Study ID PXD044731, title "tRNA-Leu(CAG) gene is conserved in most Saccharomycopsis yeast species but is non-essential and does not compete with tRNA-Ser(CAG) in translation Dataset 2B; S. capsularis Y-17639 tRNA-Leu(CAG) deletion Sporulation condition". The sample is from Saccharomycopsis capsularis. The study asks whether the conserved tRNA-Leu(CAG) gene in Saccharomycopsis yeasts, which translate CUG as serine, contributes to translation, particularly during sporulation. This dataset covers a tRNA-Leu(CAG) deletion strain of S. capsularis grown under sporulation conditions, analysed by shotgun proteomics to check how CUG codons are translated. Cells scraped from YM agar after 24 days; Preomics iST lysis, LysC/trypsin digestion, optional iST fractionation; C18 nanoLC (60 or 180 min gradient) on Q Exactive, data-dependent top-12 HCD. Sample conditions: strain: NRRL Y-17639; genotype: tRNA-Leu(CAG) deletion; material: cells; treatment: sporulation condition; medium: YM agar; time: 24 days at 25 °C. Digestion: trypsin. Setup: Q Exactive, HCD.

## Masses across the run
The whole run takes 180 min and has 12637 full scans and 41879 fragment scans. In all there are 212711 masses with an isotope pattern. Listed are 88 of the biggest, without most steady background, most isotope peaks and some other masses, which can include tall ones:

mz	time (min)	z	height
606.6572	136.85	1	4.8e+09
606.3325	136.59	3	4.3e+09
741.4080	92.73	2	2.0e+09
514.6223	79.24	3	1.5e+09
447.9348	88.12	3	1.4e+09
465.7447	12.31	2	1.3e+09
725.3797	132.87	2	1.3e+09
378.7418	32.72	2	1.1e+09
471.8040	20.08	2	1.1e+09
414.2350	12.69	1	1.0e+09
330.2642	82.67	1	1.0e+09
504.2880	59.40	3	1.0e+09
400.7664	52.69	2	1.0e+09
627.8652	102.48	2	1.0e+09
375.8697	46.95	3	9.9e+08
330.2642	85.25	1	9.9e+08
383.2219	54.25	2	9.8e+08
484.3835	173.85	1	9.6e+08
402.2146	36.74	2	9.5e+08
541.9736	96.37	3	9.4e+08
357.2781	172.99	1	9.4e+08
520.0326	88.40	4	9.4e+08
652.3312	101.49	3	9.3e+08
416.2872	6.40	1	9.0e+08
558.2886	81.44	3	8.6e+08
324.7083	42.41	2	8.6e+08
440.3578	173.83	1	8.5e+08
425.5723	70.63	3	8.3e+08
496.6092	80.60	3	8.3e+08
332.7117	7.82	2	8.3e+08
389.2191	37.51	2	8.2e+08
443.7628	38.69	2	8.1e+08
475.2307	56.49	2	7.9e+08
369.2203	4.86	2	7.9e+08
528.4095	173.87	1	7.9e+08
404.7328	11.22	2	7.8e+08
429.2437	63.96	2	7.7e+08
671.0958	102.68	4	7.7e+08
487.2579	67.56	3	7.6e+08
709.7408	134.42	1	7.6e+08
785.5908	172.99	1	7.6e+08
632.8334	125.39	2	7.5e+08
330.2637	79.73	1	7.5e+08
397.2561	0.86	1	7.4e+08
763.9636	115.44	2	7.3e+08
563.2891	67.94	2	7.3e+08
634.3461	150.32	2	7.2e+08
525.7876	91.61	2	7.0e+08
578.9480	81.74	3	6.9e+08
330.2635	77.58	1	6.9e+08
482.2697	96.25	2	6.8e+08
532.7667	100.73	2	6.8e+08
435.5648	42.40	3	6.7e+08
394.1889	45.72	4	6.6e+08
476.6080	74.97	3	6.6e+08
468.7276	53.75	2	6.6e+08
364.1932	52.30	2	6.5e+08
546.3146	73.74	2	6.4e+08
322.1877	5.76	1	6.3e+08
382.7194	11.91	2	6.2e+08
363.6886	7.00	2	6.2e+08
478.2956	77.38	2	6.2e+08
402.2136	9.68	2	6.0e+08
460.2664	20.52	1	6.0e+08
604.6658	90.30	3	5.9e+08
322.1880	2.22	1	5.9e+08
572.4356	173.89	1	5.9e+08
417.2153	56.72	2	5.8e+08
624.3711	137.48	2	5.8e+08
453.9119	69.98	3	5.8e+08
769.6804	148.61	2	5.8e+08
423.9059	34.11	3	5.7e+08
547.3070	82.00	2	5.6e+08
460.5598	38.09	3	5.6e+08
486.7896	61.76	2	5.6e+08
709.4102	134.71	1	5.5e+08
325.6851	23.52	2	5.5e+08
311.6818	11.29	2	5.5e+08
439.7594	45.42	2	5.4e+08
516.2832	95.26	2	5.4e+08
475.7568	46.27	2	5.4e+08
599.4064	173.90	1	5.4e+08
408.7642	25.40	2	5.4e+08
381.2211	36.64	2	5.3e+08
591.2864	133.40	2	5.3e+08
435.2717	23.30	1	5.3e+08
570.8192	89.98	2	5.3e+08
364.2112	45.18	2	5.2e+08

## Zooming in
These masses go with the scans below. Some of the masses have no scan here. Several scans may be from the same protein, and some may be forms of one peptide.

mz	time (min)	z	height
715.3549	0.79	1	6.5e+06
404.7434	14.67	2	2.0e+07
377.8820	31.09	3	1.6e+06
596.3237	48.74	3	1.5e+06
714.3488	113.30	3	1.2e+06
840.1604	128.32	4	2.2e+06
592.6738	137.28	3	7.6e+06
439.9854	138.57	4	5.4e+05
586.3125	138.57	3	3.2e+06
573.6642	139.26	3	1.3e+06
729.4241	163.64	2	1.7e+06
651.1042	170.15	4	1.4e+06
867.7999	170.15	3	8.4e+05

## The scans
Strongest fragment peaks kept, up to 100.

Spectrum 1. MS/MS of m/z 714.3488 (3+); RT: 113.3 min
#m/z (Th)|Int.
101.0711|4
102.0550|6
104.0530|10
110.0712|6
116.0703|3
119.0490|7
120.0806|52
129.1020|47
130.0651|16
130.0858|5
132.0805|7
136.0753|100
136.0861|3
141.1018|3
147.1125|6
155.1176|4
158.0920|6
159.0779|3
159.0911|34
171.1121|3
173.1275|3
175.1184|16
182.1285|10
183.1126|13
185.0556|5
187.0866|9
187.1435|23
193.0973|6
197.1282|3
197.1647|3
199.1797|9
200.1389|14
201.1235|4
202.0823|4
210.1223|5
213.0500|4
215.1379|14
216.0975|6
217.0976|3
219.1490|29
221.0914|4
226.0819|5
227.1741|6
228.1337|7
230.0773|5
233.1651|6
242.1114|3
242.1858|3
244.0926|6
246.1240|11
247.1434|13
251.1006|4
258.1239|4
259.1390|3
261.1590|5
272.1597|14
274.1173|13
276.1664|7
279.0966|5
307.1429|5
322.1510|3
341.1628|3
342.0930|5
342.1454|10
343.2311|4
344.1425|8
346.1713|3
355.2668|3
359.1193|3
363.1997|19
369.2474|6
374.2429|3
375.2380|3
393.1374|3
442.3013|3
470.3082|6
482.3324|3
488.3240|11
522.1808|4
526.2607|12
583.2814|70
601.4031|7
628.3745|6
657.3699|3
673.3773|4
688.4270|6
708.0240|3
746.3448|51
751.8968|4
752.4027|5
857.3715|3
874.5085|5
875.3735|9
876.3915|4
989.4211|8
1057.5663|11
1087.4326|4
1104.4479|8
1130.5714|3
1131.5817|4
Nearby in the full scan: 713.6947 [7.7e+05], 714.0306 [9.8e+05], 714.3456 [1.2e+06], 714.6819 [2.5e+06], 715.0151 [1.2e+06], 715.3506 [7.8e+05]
Peptide matches: not identified

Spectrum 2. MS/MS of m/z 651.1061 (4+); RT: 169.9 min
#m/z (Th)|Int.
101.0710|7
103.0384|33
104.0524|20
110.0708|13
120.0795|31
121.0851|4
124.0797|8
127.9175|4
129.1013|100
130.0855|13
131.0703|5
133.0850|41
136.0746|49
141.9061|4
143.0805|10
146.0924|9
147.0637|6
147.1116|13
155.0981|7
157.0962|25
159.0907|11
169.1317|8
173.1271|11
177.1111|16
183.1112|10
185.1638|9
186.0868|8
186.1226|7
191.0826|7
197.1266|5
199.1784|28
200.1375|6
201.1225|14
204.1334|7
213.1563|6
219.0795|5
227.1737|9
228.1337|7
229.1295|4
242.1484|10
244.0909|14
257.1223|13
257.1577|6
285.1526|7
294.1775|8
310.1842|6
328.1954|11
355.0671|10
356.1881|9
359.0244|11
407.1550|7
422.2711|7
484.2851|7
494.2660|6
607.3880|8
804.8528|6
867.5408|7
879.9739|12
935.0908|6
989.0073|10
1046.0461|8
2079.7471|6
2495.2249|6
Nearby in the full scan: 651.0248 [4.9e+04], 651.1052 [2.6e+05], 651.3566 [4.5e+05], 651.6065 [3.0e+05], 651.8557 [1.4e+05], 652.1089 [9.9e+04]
Peptide matches: {"GVAGAGVISMYDQLQMILFGKKFK": "high"}
Protein: ADP/ATP translocase (DASC09_022960, A0AAV5QJW1, Saccharomycopsis crataegensis)
Fragment matches: {"immonium Q": 101.0710, "immonium M": 104.0524, "immonium F": 120.0795, "a2": 129.1013, "y1-NH3": 130.0855, "immonium Y": 136.0746, "y1": 147.1116, "b2": 157.0962, "IS-CO internal": 173.1271, "IS-H2O internal": 183.1112, "VI-CO internal": 185.1638, "GAG internal": 186.0868, "GK internal": 186.1226, "SM-CO internal": 191.0826, "IL-CO internal": 199.1784, "a3": 200.1375, "IS internal": 201.1225, "VI internal": 213.1563, "SM internal": 219.0795, "IL internal": 227.1737, "b3": 228.1337, "QL internal": 242.1484, "DQ internal": 244.0909, "AGAG internal": 257.1223, "a4": 257.1577, "b4": 285.1526, "y2": 294.1775, "a5": 328.1954, "b5": 356.1881, "YDQ internal": 407.1550, "y3": 422.2711, "b7-H2O": 494.2660, "y5": 607.3880, "y7": 867.5408, "y14^2": 879.9739, "y16^2": 989.0073}

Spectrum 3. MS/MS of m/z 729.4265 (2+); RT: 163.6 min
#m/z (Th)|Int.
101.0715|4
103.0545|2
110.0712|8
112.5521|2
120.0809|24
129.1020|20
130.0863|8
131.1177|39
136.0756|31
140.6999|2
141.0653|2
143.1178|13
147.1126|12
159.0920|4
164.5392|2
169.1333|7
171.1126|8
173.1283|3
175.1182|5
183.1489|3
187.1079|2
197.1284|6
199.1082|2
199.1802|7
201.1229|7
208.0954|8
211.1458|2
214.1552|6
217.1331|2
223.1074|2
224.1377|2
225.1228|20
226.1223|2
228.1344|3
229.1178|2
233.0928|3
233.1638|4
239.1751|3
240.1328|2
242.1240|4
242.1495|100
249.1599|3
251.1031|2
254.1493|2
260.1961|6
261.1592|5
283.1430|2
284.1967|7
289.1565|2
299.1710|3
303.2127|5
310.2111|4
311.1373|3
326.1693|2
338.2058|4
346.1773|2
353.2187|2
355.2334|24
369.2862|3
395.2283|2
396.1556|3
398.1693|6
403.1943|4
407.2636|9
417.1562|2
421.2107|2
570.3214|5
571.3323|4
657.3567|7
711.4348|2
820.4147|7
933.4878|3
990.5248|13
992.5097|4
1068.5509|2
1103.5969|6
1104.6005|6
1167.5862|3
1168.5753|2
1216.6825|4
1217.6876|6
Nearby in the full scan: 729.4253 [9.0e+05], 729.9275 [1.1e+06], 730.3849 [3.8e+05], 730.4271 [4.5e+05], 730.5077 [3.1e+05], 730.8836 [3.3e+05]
Peptide matches: {"LQLLGLYSYFLK": "very high"}
Protein: Protein SDA1 (DASC09_016650, A0AAV5QIZ3, Saccharomycopsis crataegensis)
Fragment matches: {"immonium Q": 101.0715, "immonium F": 120.0809, "y1-H2O": 129.1020, "y1-NH3": 130.0863, "immonium Y": 136.0756, "LG-CO internal": 143.1178, "y1": 147.1126, "LG internal": 171.1126, "a2": 214.1552, "YS-CO internal": 223.1074, "b2-H2O": 224.1377, "b2-NH3": 225.1228, "YS-H2O internal": 233.0928, "FL-CO internal": 233.1638, "b2": 242.1495, "YS internal": 251.1031, "y2": 260.1961, "FL internal": 261.1592, "YF-CO internal": 283.1430, "LLG internal": 284.1967, "YF internal": 311.1373, "b3-NH3": 338.2058, "b3": 355.2334, "SYF internal": 398.1693, "y3": 407.2636, "y4": 570.3214, "y5": 657.3567, "y6": 820.4147, "y8": 990.5248, "y9": 1103.5969, "y9+i": 1104.6005, "y10": 1216.6825, "y10+i": 1217.6876}

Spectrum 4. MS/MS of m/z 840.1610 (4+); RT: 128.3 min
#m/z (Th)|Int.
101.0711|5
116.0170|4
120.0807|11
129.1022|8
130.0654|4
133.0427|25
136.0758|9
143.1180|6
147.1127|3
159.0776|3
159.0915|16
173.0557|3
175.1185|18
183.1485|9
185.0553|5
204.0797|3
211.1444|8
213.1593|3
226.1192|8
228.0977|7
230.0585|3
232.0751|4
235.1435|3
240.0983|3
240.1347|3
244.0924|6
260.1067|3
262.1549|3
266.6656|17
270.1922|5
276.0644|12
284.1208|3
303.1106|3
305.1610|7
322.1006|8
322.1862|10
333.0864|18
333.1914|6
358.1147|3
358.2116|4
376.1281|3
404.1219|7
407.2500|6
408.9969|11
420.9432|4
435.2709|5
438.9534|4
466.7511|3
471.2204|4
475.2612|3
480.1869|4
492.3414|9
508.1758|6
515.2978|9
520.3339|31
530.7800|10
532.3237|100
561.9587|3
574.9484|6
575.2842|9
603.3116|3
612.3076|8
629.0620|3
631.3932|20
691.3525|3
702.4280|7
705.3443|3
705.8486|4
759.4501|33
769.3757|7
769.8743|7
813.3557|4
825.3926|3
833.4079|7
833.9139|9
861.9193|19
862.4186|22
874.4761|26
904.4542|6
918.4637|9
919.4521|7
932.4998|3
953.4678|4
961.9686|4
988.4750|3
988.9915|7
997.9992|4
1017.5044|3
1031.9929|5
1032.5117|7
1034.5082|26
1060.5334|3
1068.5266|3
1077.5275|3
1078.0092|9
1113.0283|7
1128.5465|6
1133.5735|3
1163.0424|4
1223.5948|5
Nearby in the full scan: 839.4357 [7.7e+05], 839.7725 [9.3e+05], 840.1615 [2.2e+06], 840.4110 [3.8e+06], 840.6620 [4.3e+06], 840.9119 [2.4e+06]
Peptide matches: none found

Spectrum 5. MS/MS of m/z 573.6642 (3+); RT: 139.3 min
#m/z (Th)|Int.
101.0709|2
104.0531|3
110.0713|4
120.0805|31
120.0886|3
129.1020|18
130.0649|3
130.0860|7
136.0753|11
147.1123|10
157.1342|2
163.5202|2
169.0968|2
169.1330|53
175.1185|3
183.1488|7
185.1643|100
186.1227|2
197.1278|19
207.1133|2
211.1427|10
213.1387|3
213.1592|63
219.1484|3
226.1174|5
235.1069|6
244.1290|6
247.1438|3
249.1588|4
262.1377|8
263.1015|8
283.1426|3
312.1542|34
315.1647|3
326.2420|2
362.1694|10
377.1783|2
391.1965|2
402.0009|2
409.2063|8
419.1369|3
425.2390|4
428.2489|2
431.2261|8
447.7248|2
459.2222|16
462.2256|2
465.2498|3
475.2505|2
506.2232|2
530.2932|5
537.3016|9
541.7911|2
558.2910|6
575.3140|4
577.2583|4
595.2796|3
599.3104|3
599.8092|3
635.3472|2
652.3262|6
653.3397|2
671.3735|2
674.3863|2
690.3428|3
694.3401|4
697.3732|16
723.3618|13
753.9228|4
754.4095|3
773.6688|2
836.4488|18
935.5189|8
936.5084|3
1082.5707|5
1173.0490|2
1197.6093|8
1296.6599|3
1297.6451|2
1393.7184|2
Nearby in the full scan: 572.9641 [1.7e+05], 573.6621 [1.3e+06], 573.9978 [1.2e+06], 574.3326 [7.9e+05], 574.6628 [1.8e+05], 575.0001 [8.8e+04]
Peptide matches: {"IVLPVDFVIADKFDK": "very high"}
Protein: Phosphoglycerate kinase (DASC09_031200, A0AAV5QN90, Saccharomycopsis crataegensis)
Fragment matches: {"immonium F": 120.0805, "y1-H2O": 129.1020, "y1-NH3": 130.0860, "y1": 147.1123, "PV-CO internal": 169.1330, "LP-CO internal": 183.1488, "a2": 185.1643, "PV internal": 197.1278, "LP internal": 211.1427, "b2": 213.1592, "FV-CO internal": 219.1484, "DF-CO internal": 235.1069, "y2-H2O": 244.1290, "FV internal": 247.1438, "y2": 262.1377, "DF internal": 263.1015, "PVD internal": 312.1542, "ADK internal": 315.1647, "b3": 326.2420, "VDF internal": 362.1694, "y3-H2O": 391.1965, "y3": 409.2063, "LPVD internal": 425.2390, "IADK internal": 428.2489, "PVDF internal": 459.2222, "y12^3": 465.2498, "DFVI internal": 475.2505, "DKFD internal": 506.2232, "y4": 537.3016, "y9^2": 541.7911, "PVDFV internal": 558.2910, "y10^2": 599.3104, "y10^2+i": 599.8092, "y5": 652.3262, "PVDFVI internal": 671.3735, "y12^2": 697.3732, "y6": 723.3618, "y13^2": 753.9228, "y7": 836.4488, "y8": 935.5189, "y9": 1082.5707, "y10": 1197.6093, "y11": 1296.6599, "y12": 1393.7184}

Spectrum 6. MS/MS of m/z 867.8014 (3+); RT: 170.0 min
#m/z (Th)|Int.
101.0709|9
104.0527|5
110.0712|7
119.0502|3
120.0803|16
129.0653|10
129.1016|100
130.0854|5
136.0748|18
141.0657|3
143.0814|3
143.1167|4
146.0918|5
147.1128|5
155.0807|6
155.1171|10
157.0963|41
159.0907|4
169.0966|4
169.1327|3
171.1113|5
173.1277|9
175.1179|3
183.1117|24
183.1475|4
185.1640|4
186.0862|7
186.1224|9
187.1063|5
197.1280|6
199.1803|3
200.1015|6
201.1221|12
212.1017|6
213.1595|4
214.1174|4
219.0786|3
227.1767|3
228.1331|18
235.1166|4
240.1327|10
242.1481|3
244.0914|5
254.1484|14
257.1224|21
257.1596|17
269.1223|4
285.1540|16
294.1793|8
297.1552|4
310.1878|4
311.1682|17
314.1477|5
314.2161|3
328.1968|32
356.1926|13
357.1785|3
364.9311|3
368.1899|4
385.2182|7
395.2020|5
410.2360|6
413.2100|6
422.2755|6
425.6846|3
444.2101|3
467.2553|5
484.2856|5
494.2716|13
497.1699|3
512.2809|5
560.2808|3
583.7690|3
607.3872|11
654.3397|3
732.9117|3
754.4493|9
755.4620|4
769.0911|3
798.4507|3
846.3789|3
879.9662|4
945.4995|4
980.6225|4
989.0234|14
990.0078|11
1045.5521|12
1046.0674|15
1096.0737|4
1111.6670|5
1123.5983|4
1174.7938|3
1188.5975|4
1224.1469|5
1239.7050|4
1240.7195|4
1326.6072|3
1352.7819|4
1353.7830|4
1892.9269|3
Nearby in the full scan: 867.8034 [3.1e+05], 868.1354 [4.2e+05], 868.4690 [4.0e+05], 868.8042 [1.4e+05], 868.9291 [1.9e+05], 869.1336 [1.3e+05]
Same neutral mass as scan 2, at another charge and at about the same time. Shared peaks include that scan's b4, b5, y1, y2, y3, y5, y14^2 and y16^2.
Peptide matches: {"GVAGAGVISMYDQLQMILFGKKFK": "very high"}
Protein: ADP/ATP translocase (DASC09_022960, A0AAV5QJW1, Saccharomycopsis crataegensis)
Fragment matches: {"immonium Q": 101.0709, "immonium M": 104.0527, "immonium F": 120.0803, "AG internal": 129.0653, "a2": 129.1016, "y1-NH3": 130.0854, "immonium Y": 136.0748, "VA-CO internal": 143.1167, "y1": 147.1128, "b2": 157.0963, "VA internal": 171.1113, "IS-CO internal": 173.1277, "IS-H2O internal": 183.1117, "VI-CO internal": 185.1640, "GAG internal": 186.0862, "GK internal": 186.1224, "AGA internal": 200.1015, "IS internal": 201.1221, "VI internal": 213.1595, "SM internal": 219.0786, "b3": 228.1331, "QL internal": 242.1481, "DQ internal": 244.0914, "AGAG internal": 257.1224, "a4": 257.1596, "b4": 285.1540, "y2": 294.1793, "GKK internal": 314.2161, "a5": 328.1968, "b5": 356.1926, "a6": 385.2182, "b6-H2O": 395.2020, "b6": 413.2100, "y3": 422.2755, "a7": 484.2856, "b7-H2O": 494.2716, "SMYD internal": 497.1699, "b7": 512.2809, "y5": 607.3872, "y6": 754.4493, "y13^2": 798.4507, "y14^2": 879.9662, "y15^2": 945.4995, "y8": 980.6225, "y16^2": 989.0234, "y17^2": 1045.5521, "y9": 1111.6670, "y19^2": 1123.5983, "y10": 1239.7050, "y11": 1352.7819, "y11+i": 1353.7830}

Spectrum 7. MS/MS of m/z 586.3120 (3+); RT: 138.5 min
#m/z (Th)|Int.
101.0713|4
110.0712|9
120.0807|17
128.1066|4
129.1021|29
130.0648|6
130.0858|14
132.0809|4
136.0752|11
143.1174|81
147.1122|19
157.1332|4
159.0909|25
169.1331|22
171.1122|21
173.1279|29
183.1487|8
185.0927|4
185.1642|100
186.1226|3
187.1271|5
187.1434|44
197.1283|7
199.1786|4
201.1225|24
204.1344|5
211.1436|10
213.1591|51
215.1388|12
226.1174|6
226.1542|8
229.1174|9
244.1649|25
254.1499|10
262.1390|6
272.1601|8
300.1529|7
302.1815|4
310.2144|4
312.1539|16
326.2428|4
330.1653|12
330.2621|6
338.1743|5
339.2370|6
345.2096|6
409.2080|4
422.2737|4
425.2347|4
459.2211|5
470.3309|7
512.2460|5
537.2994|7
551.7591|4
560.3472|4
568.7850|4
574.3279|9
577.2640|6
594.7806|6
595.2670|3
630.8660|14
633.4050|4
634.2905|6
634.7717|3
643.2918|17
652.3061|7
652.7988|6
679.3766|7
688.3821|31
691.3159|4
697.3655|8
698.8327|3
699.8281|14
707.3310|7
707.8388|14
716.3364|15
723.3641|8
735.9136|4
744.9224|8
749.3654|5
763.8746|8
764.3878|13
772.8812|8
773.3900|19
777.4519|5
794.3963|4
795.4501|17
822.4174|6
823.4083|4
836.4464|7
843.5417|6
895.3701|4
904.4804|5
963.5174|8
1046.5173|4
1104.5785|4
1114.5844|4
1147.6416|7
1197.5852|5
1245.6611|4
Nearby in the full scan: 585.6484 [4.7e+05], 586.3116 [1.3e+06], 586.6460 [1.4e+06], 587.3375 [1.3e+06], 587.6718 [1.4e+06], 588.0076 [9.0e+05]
Relative to scan 5, this peptide measures about 37.94 Da heavier. Recurring here: scan 5's b2, b3, y1, y2, y3, y4, y6 and y7. Shifted by that mass, divided by the ion's charge: scan 5's y12^2 to 716.3364, y13^2 to 772.8812.
Peptide matches: {"IVLPVDFVIADKFDK with a calcium ion in place of two protons (+37.947 Da) (unlocalised)": "high"}
Protein: Phosphoglycerate kinase (DASC09_031200, A0AAV5QN90, Saccharomycopsis crataegensis)
Fragment matches: {"immonium F": 120.0807, "y1-H2O": 129.1021, "y1-NH3": 130.0858, "y1": 147.1122, "a2": 185.1642, "b2": 213.1591, "y2": 262.1390, "IAD internal": 300.1529, "b3": 326.2428, "y3": 409.2080, "y4": 537.2994, "y12-H2O^2": 707.3310, "y12^2": 716.3364, "y6": 723.3641, "y13-H2O^2": 763.8746, "y13^2": 772.8812, "y7": 836.4464}

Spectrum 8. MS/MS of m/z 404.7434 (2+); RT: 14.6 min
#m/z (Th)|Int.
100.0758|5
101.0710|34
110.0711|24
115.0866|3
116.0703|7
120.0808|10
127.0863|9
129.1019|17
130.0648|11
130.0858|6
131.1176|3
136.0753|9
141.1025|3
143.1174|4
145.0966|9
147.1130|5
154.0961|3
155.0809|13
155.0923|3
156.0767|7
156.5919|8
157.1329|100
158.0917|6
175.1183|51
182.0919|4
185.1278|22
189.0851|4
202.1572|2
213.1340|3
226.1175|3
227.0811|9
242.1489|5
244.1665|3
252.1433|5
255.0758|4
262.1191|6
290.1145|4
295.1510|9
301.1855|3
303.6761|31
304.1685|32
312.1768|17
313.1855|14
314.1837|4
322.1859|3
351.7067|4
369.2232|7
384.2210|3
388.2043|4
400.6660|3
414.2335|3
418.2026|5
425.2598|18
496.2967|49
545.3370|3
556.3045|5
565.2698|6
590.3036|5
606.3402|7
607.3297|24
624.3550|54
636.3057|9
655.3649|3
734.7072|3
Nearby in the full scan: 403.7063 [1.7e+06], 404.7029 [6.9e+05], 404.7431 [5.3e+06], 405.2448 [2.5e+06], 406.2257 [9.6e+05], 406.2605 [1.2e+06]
Peptide matches: {"ALQAIHR": "very high"}
Protein: Aspartokinase (DASC09_037710, A0AAV5QNZ9, Saccharomycopsis crataegensis)
Fragment matches: {"immonium Q": 101.0710, "immonium H": 110.0711, "a2": 157.1329, "y1-NH3": 158.0917, "y1": 175.1183, "b2": 185.1278, "LQ internal": 242.1489, "y2-NH3": 295.1510, "y5-NH3^2": 304.1685, "y2": 312.1768, "b3": 313.1855, "AIH internal": 322.1859, "y6^2": 369.2232, "b4": 384.2210, "y3": 425.2598, "y4": 496.2967, "y5-NH3": 607.3297, "y5": 624.3550}

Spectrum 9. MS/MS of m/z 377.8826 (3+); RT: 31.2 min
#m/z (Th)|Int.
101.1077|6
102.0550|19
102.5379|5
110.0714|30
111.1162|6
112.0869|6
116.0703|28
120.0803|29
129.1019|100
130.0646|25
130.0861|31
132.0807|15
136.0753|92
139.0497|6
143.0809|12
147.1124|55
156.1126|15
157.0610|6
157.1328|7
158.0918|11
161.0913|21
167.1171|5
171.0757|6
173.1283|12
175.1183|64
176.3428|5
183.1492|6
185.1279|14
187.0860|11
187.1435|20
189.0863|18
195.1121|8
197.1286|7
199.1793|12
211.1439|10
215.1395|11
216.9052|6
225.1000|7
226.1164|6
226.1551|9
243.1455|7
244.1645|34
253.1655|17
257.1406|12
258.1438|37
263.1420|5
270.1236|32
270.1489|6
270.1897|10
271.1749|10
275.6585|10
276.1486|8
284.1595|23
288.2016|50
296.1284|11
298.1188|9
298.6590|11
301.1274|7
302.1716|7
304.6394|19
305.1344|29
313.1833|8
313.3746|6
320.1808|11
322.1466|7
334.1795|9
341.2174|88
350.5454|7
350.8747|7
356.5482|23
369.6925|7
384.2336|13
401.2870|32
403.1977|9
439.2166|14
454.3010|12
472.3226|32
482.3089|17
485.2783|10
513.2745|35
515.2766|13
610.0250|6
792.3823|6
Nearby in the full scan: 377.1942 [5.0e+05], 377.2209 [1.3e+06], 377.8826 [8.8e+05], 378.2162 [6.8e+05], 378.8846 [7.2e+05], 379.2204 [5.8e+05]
Peptide matches: {"IRNEM(+15.99)ALLR": "very high"}
Protein: Ubiquinol--cytochrome-c reductase subunit (DASC09_014160, A0AAV5QHD9, Saccharomycopsis crataegensis)
Fragment matches: {"immonium E": 102.0550, "immonium R-NH3": 112.0869, "y1-NH3": 158.0918, "y1": 175.1183, "b2-NH3": 253.1655, "b4^2": 257.1406, "b2": 270.1897, "y2-NH3": 271.1749, "y2": 288.2016, "b5-NH3^2": 322.1466, "parent-CH4SO^3": 356.5482, "b3": 384.2336, "y3": 401.2870, "y4": 472.3226, "a4": 485.2783, "b4": 513.2745}

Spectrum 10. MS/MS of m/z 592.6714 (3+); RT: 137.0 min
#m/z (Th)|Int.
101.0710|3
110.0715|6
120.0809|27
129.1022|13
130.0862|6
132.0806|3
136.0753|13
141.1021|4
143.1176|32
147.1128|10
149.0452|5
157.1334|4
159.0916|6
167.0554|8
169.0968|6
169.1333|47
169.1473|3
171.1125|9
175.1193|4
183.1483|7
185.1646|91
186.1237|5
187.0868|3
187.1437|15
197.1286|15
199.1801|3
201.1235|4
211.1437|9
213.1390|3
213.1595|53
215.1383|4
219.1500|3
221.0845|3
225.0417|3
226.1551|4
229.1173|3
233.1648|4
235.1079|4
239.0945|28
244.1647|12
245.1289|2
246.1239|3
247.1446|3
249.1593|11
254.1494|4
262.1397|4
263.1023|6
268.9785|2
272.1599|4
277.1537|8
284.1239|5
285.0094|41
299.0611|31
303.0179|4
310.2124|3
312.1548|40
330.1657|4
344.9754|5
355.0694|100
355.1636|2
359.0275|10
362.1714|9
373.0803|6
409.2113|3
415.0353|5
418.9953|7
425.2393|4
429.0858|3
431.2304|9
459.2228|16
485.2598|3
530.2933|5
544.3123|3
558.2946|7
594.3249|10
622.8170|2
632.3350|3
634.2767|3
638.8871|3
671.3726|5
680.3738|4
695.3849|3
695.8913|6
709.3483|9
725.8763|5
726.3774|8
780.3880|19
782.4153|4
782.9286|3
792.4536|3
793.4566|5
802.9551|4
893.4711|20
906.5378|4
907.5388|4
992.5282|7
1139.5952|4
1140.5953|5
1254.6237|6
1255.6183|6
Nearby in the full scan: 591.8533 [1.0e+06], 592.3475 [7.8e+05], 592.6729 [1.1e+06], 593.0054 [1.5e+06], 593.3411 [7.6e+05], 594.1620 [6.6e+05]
Compared with scan 5, this peptide measures about 57.02 Da heavier. The peaks in common include scan 5's b2, y1, y2 and y3. Moved by the same mass: scan 5's y4 to 594.3249, y5 to 709.3483, y6 to 780.3880, y7 to 893.4711, y8 to 992.5282.
Peptide matches: {"IVLPVDFVIADK(+57.02)FDK": "high"}
Protein: Phosphoglycerate kinase (DASC09_031200, A0AAV5QN90, Saccharomycopsis crataegensis)
Fragment matches: {"immonium F": 120.0809, "y1-H2O": 129.1022, "y1-NH3": 130.0862, "y1": 147.1128, "a2": 185.1646, "b2": 213.1595, "y2": 262.1397, "VLP internal": 310.2124, "PVD internal": 312.1548, "VDF internal": 362.1714, "y3": 409.2113, "LPVD internal": 425.2393, "PVDF internal": 459.2228, "PVDFV internal": 558.2946, "y4": 594.3249, "PVDFVI internal": 671.3726, "y5": 709.3483, "y12^2": 725.8763, "y12^2+i": 726.3774, "y6": 780.3880, "y13^2": 782.4153, "y7": 893.4711, "y8": 992.5282, "y9": 1139.5952, "y9+i": 1140.5953, "y10": 1254.6237, "y10+i": 1255.6183}

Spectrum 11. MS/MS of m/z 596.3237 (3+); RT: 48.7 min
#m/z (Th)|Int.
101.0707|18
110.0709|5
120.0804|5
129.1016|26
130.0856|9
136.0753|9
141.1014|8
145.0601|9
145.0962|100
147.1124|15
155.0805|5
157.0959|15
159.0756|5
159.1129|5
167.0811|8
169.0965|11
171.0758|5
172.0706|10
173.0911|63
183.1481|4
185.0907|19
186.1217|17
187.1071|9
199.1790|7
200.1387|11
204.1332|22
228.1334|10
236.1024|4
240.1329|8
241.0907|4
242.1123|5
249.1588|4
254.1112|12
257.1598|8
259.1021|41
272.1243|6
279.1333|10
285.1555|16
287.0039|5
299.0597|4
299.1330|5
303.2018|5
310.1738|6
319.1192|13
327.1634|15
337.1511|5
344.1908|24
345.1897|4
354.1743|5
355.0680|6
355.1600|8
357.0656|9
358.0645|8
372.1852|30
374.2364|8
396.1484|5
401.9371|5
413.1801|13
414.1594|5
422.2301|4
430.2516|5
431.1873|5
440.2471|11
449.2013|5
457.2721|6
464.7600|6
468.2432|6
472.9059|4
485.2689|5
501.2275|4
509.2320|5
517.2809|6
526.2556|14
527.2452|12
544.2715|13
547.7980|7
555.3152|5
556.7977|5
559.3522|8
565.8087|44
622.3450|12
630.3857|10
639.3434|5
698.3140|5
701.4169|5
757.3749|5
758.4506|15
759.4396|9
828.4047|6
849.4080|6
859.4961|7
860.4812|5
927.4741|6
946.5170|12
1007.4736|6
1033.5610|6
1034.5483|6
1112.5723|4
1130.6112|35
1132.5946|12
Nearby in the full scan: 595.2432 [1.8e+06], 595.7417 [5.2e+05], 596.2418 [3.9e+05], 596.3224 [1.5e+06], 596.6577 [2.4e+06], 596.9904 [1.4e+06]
Peptide matches: {"TASGNIIPSSTGAAK(+57.02)AVGK": "high"}
Protein: Glyceraldehyde-3-phosphate dehydrogenase (DASC09_001690, A0AAV5QDP2, Saccharomycopsis crataegensis)
Fragment matches: {"y1-H2O": 129.1016, "y1-NH3": 130.0856, "SG internal": 145.0601, "a2": 145.0962, "y1": 147.1124, "b2-H2O": 155.0805, "VG internal": 157.0959, "AS internal": 159.0756, "PS-H2O internal": 167.0811, "GN internal": 172.0706, "b2": 173.0911, "PS internal": 185.0907, "y2-H2O": 186.1217, "y2-NH3": 187.1071, "NI-CO internal": 200.1387, "y2": 204.1332, "NI internal": 228.1334, "SGN-H2O internal": 241.0907, "b3-H2O": 242.1123, "PSS-H2O internal": 254.1112, "AK(+57.02) internal": 257.1598, "SGN internal": 259.1021, "PSS internal": 272.1243, "GNI internal": 285.1555, "b4-H2O": 299.1330, "y3": 303.2018, "SGNI internal": 372.1852, "y4": 374.2364, "b5-H2O": 413.1801, "b5-NH3": 414.1594, "y9^2": 430.2516, "b5": 431.1873, "y10-H2O^2": 464.7600, "PSSTGA internal": 501.2275, "y11^2": 517.2809, "b6-H2O": 526.2556, "b6-NH3": 527.2452, "b6": 544.2715, "y12-H2O^2": 556.7977, "y5": 559.3522, "y12^2": 565.8087, "y13^2": 622.3450, "y6": 630.3857, "b7-H2O": 639.3434, "y7": 701.4169, "y8": 758.4506, "y9": 859.4961, "y10": 946.5170, "y11": 1033.5610, "y12": 1130.6112}

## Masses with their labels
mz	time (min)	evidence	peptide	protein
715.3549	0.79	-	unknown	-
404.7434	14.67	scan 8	ALQAIHR	Aspartokinase (A0AAV5QNZ9)
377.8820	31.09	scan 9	IRNEM(+15.99)ALLR	Ubiquinol--cytochrome-c reductase subunit (A0AAV5QHD9)
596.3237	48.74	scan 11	TASGNIIPSSTGAAK(+57.02)AVGK	Glyceraldehyde-3-phosphate dehydrogenase (A0AAV5QDP2)
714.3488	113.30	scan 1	unknown	-
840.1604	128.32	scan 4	unknown	-
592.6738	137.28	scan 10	IVLPVDFVIADK(+57.02)FDK	Phosphoglycerate kinase (A0AAV5QN90)
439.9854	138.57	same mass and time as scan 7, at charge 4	IVLPVDFVIADKFDK with a calcium ion in place of two protons (+37.947 Da) (unlocalised)	Phosphoglycerate kinase (A0AAV5QN90)
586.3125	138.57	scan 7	IVLPVDFVIADKFDK with a calcium ion in place of two protons (+37.947 Da) (unlocalised)	Phosphoglycerate kinase (A0AAV5QN90)
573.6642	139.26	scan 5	IVLPVDFVIADKFDK	Phosphoglycerate kinase (A0AAV5QN90)
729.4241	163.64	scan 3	LQLLGLYSYFLK	Protein SDA1 (A0AAV5QIZ3)
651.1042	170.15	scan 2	GVAGAGVISMYDQLQMILFGKKFK	ADP/ATP translocase (A0AAV5QJW1)
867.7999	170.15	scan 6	GVAGAGVISMYDQLQMILFGKKFK	ADP/ATP translocase (A0AAV5QJW1)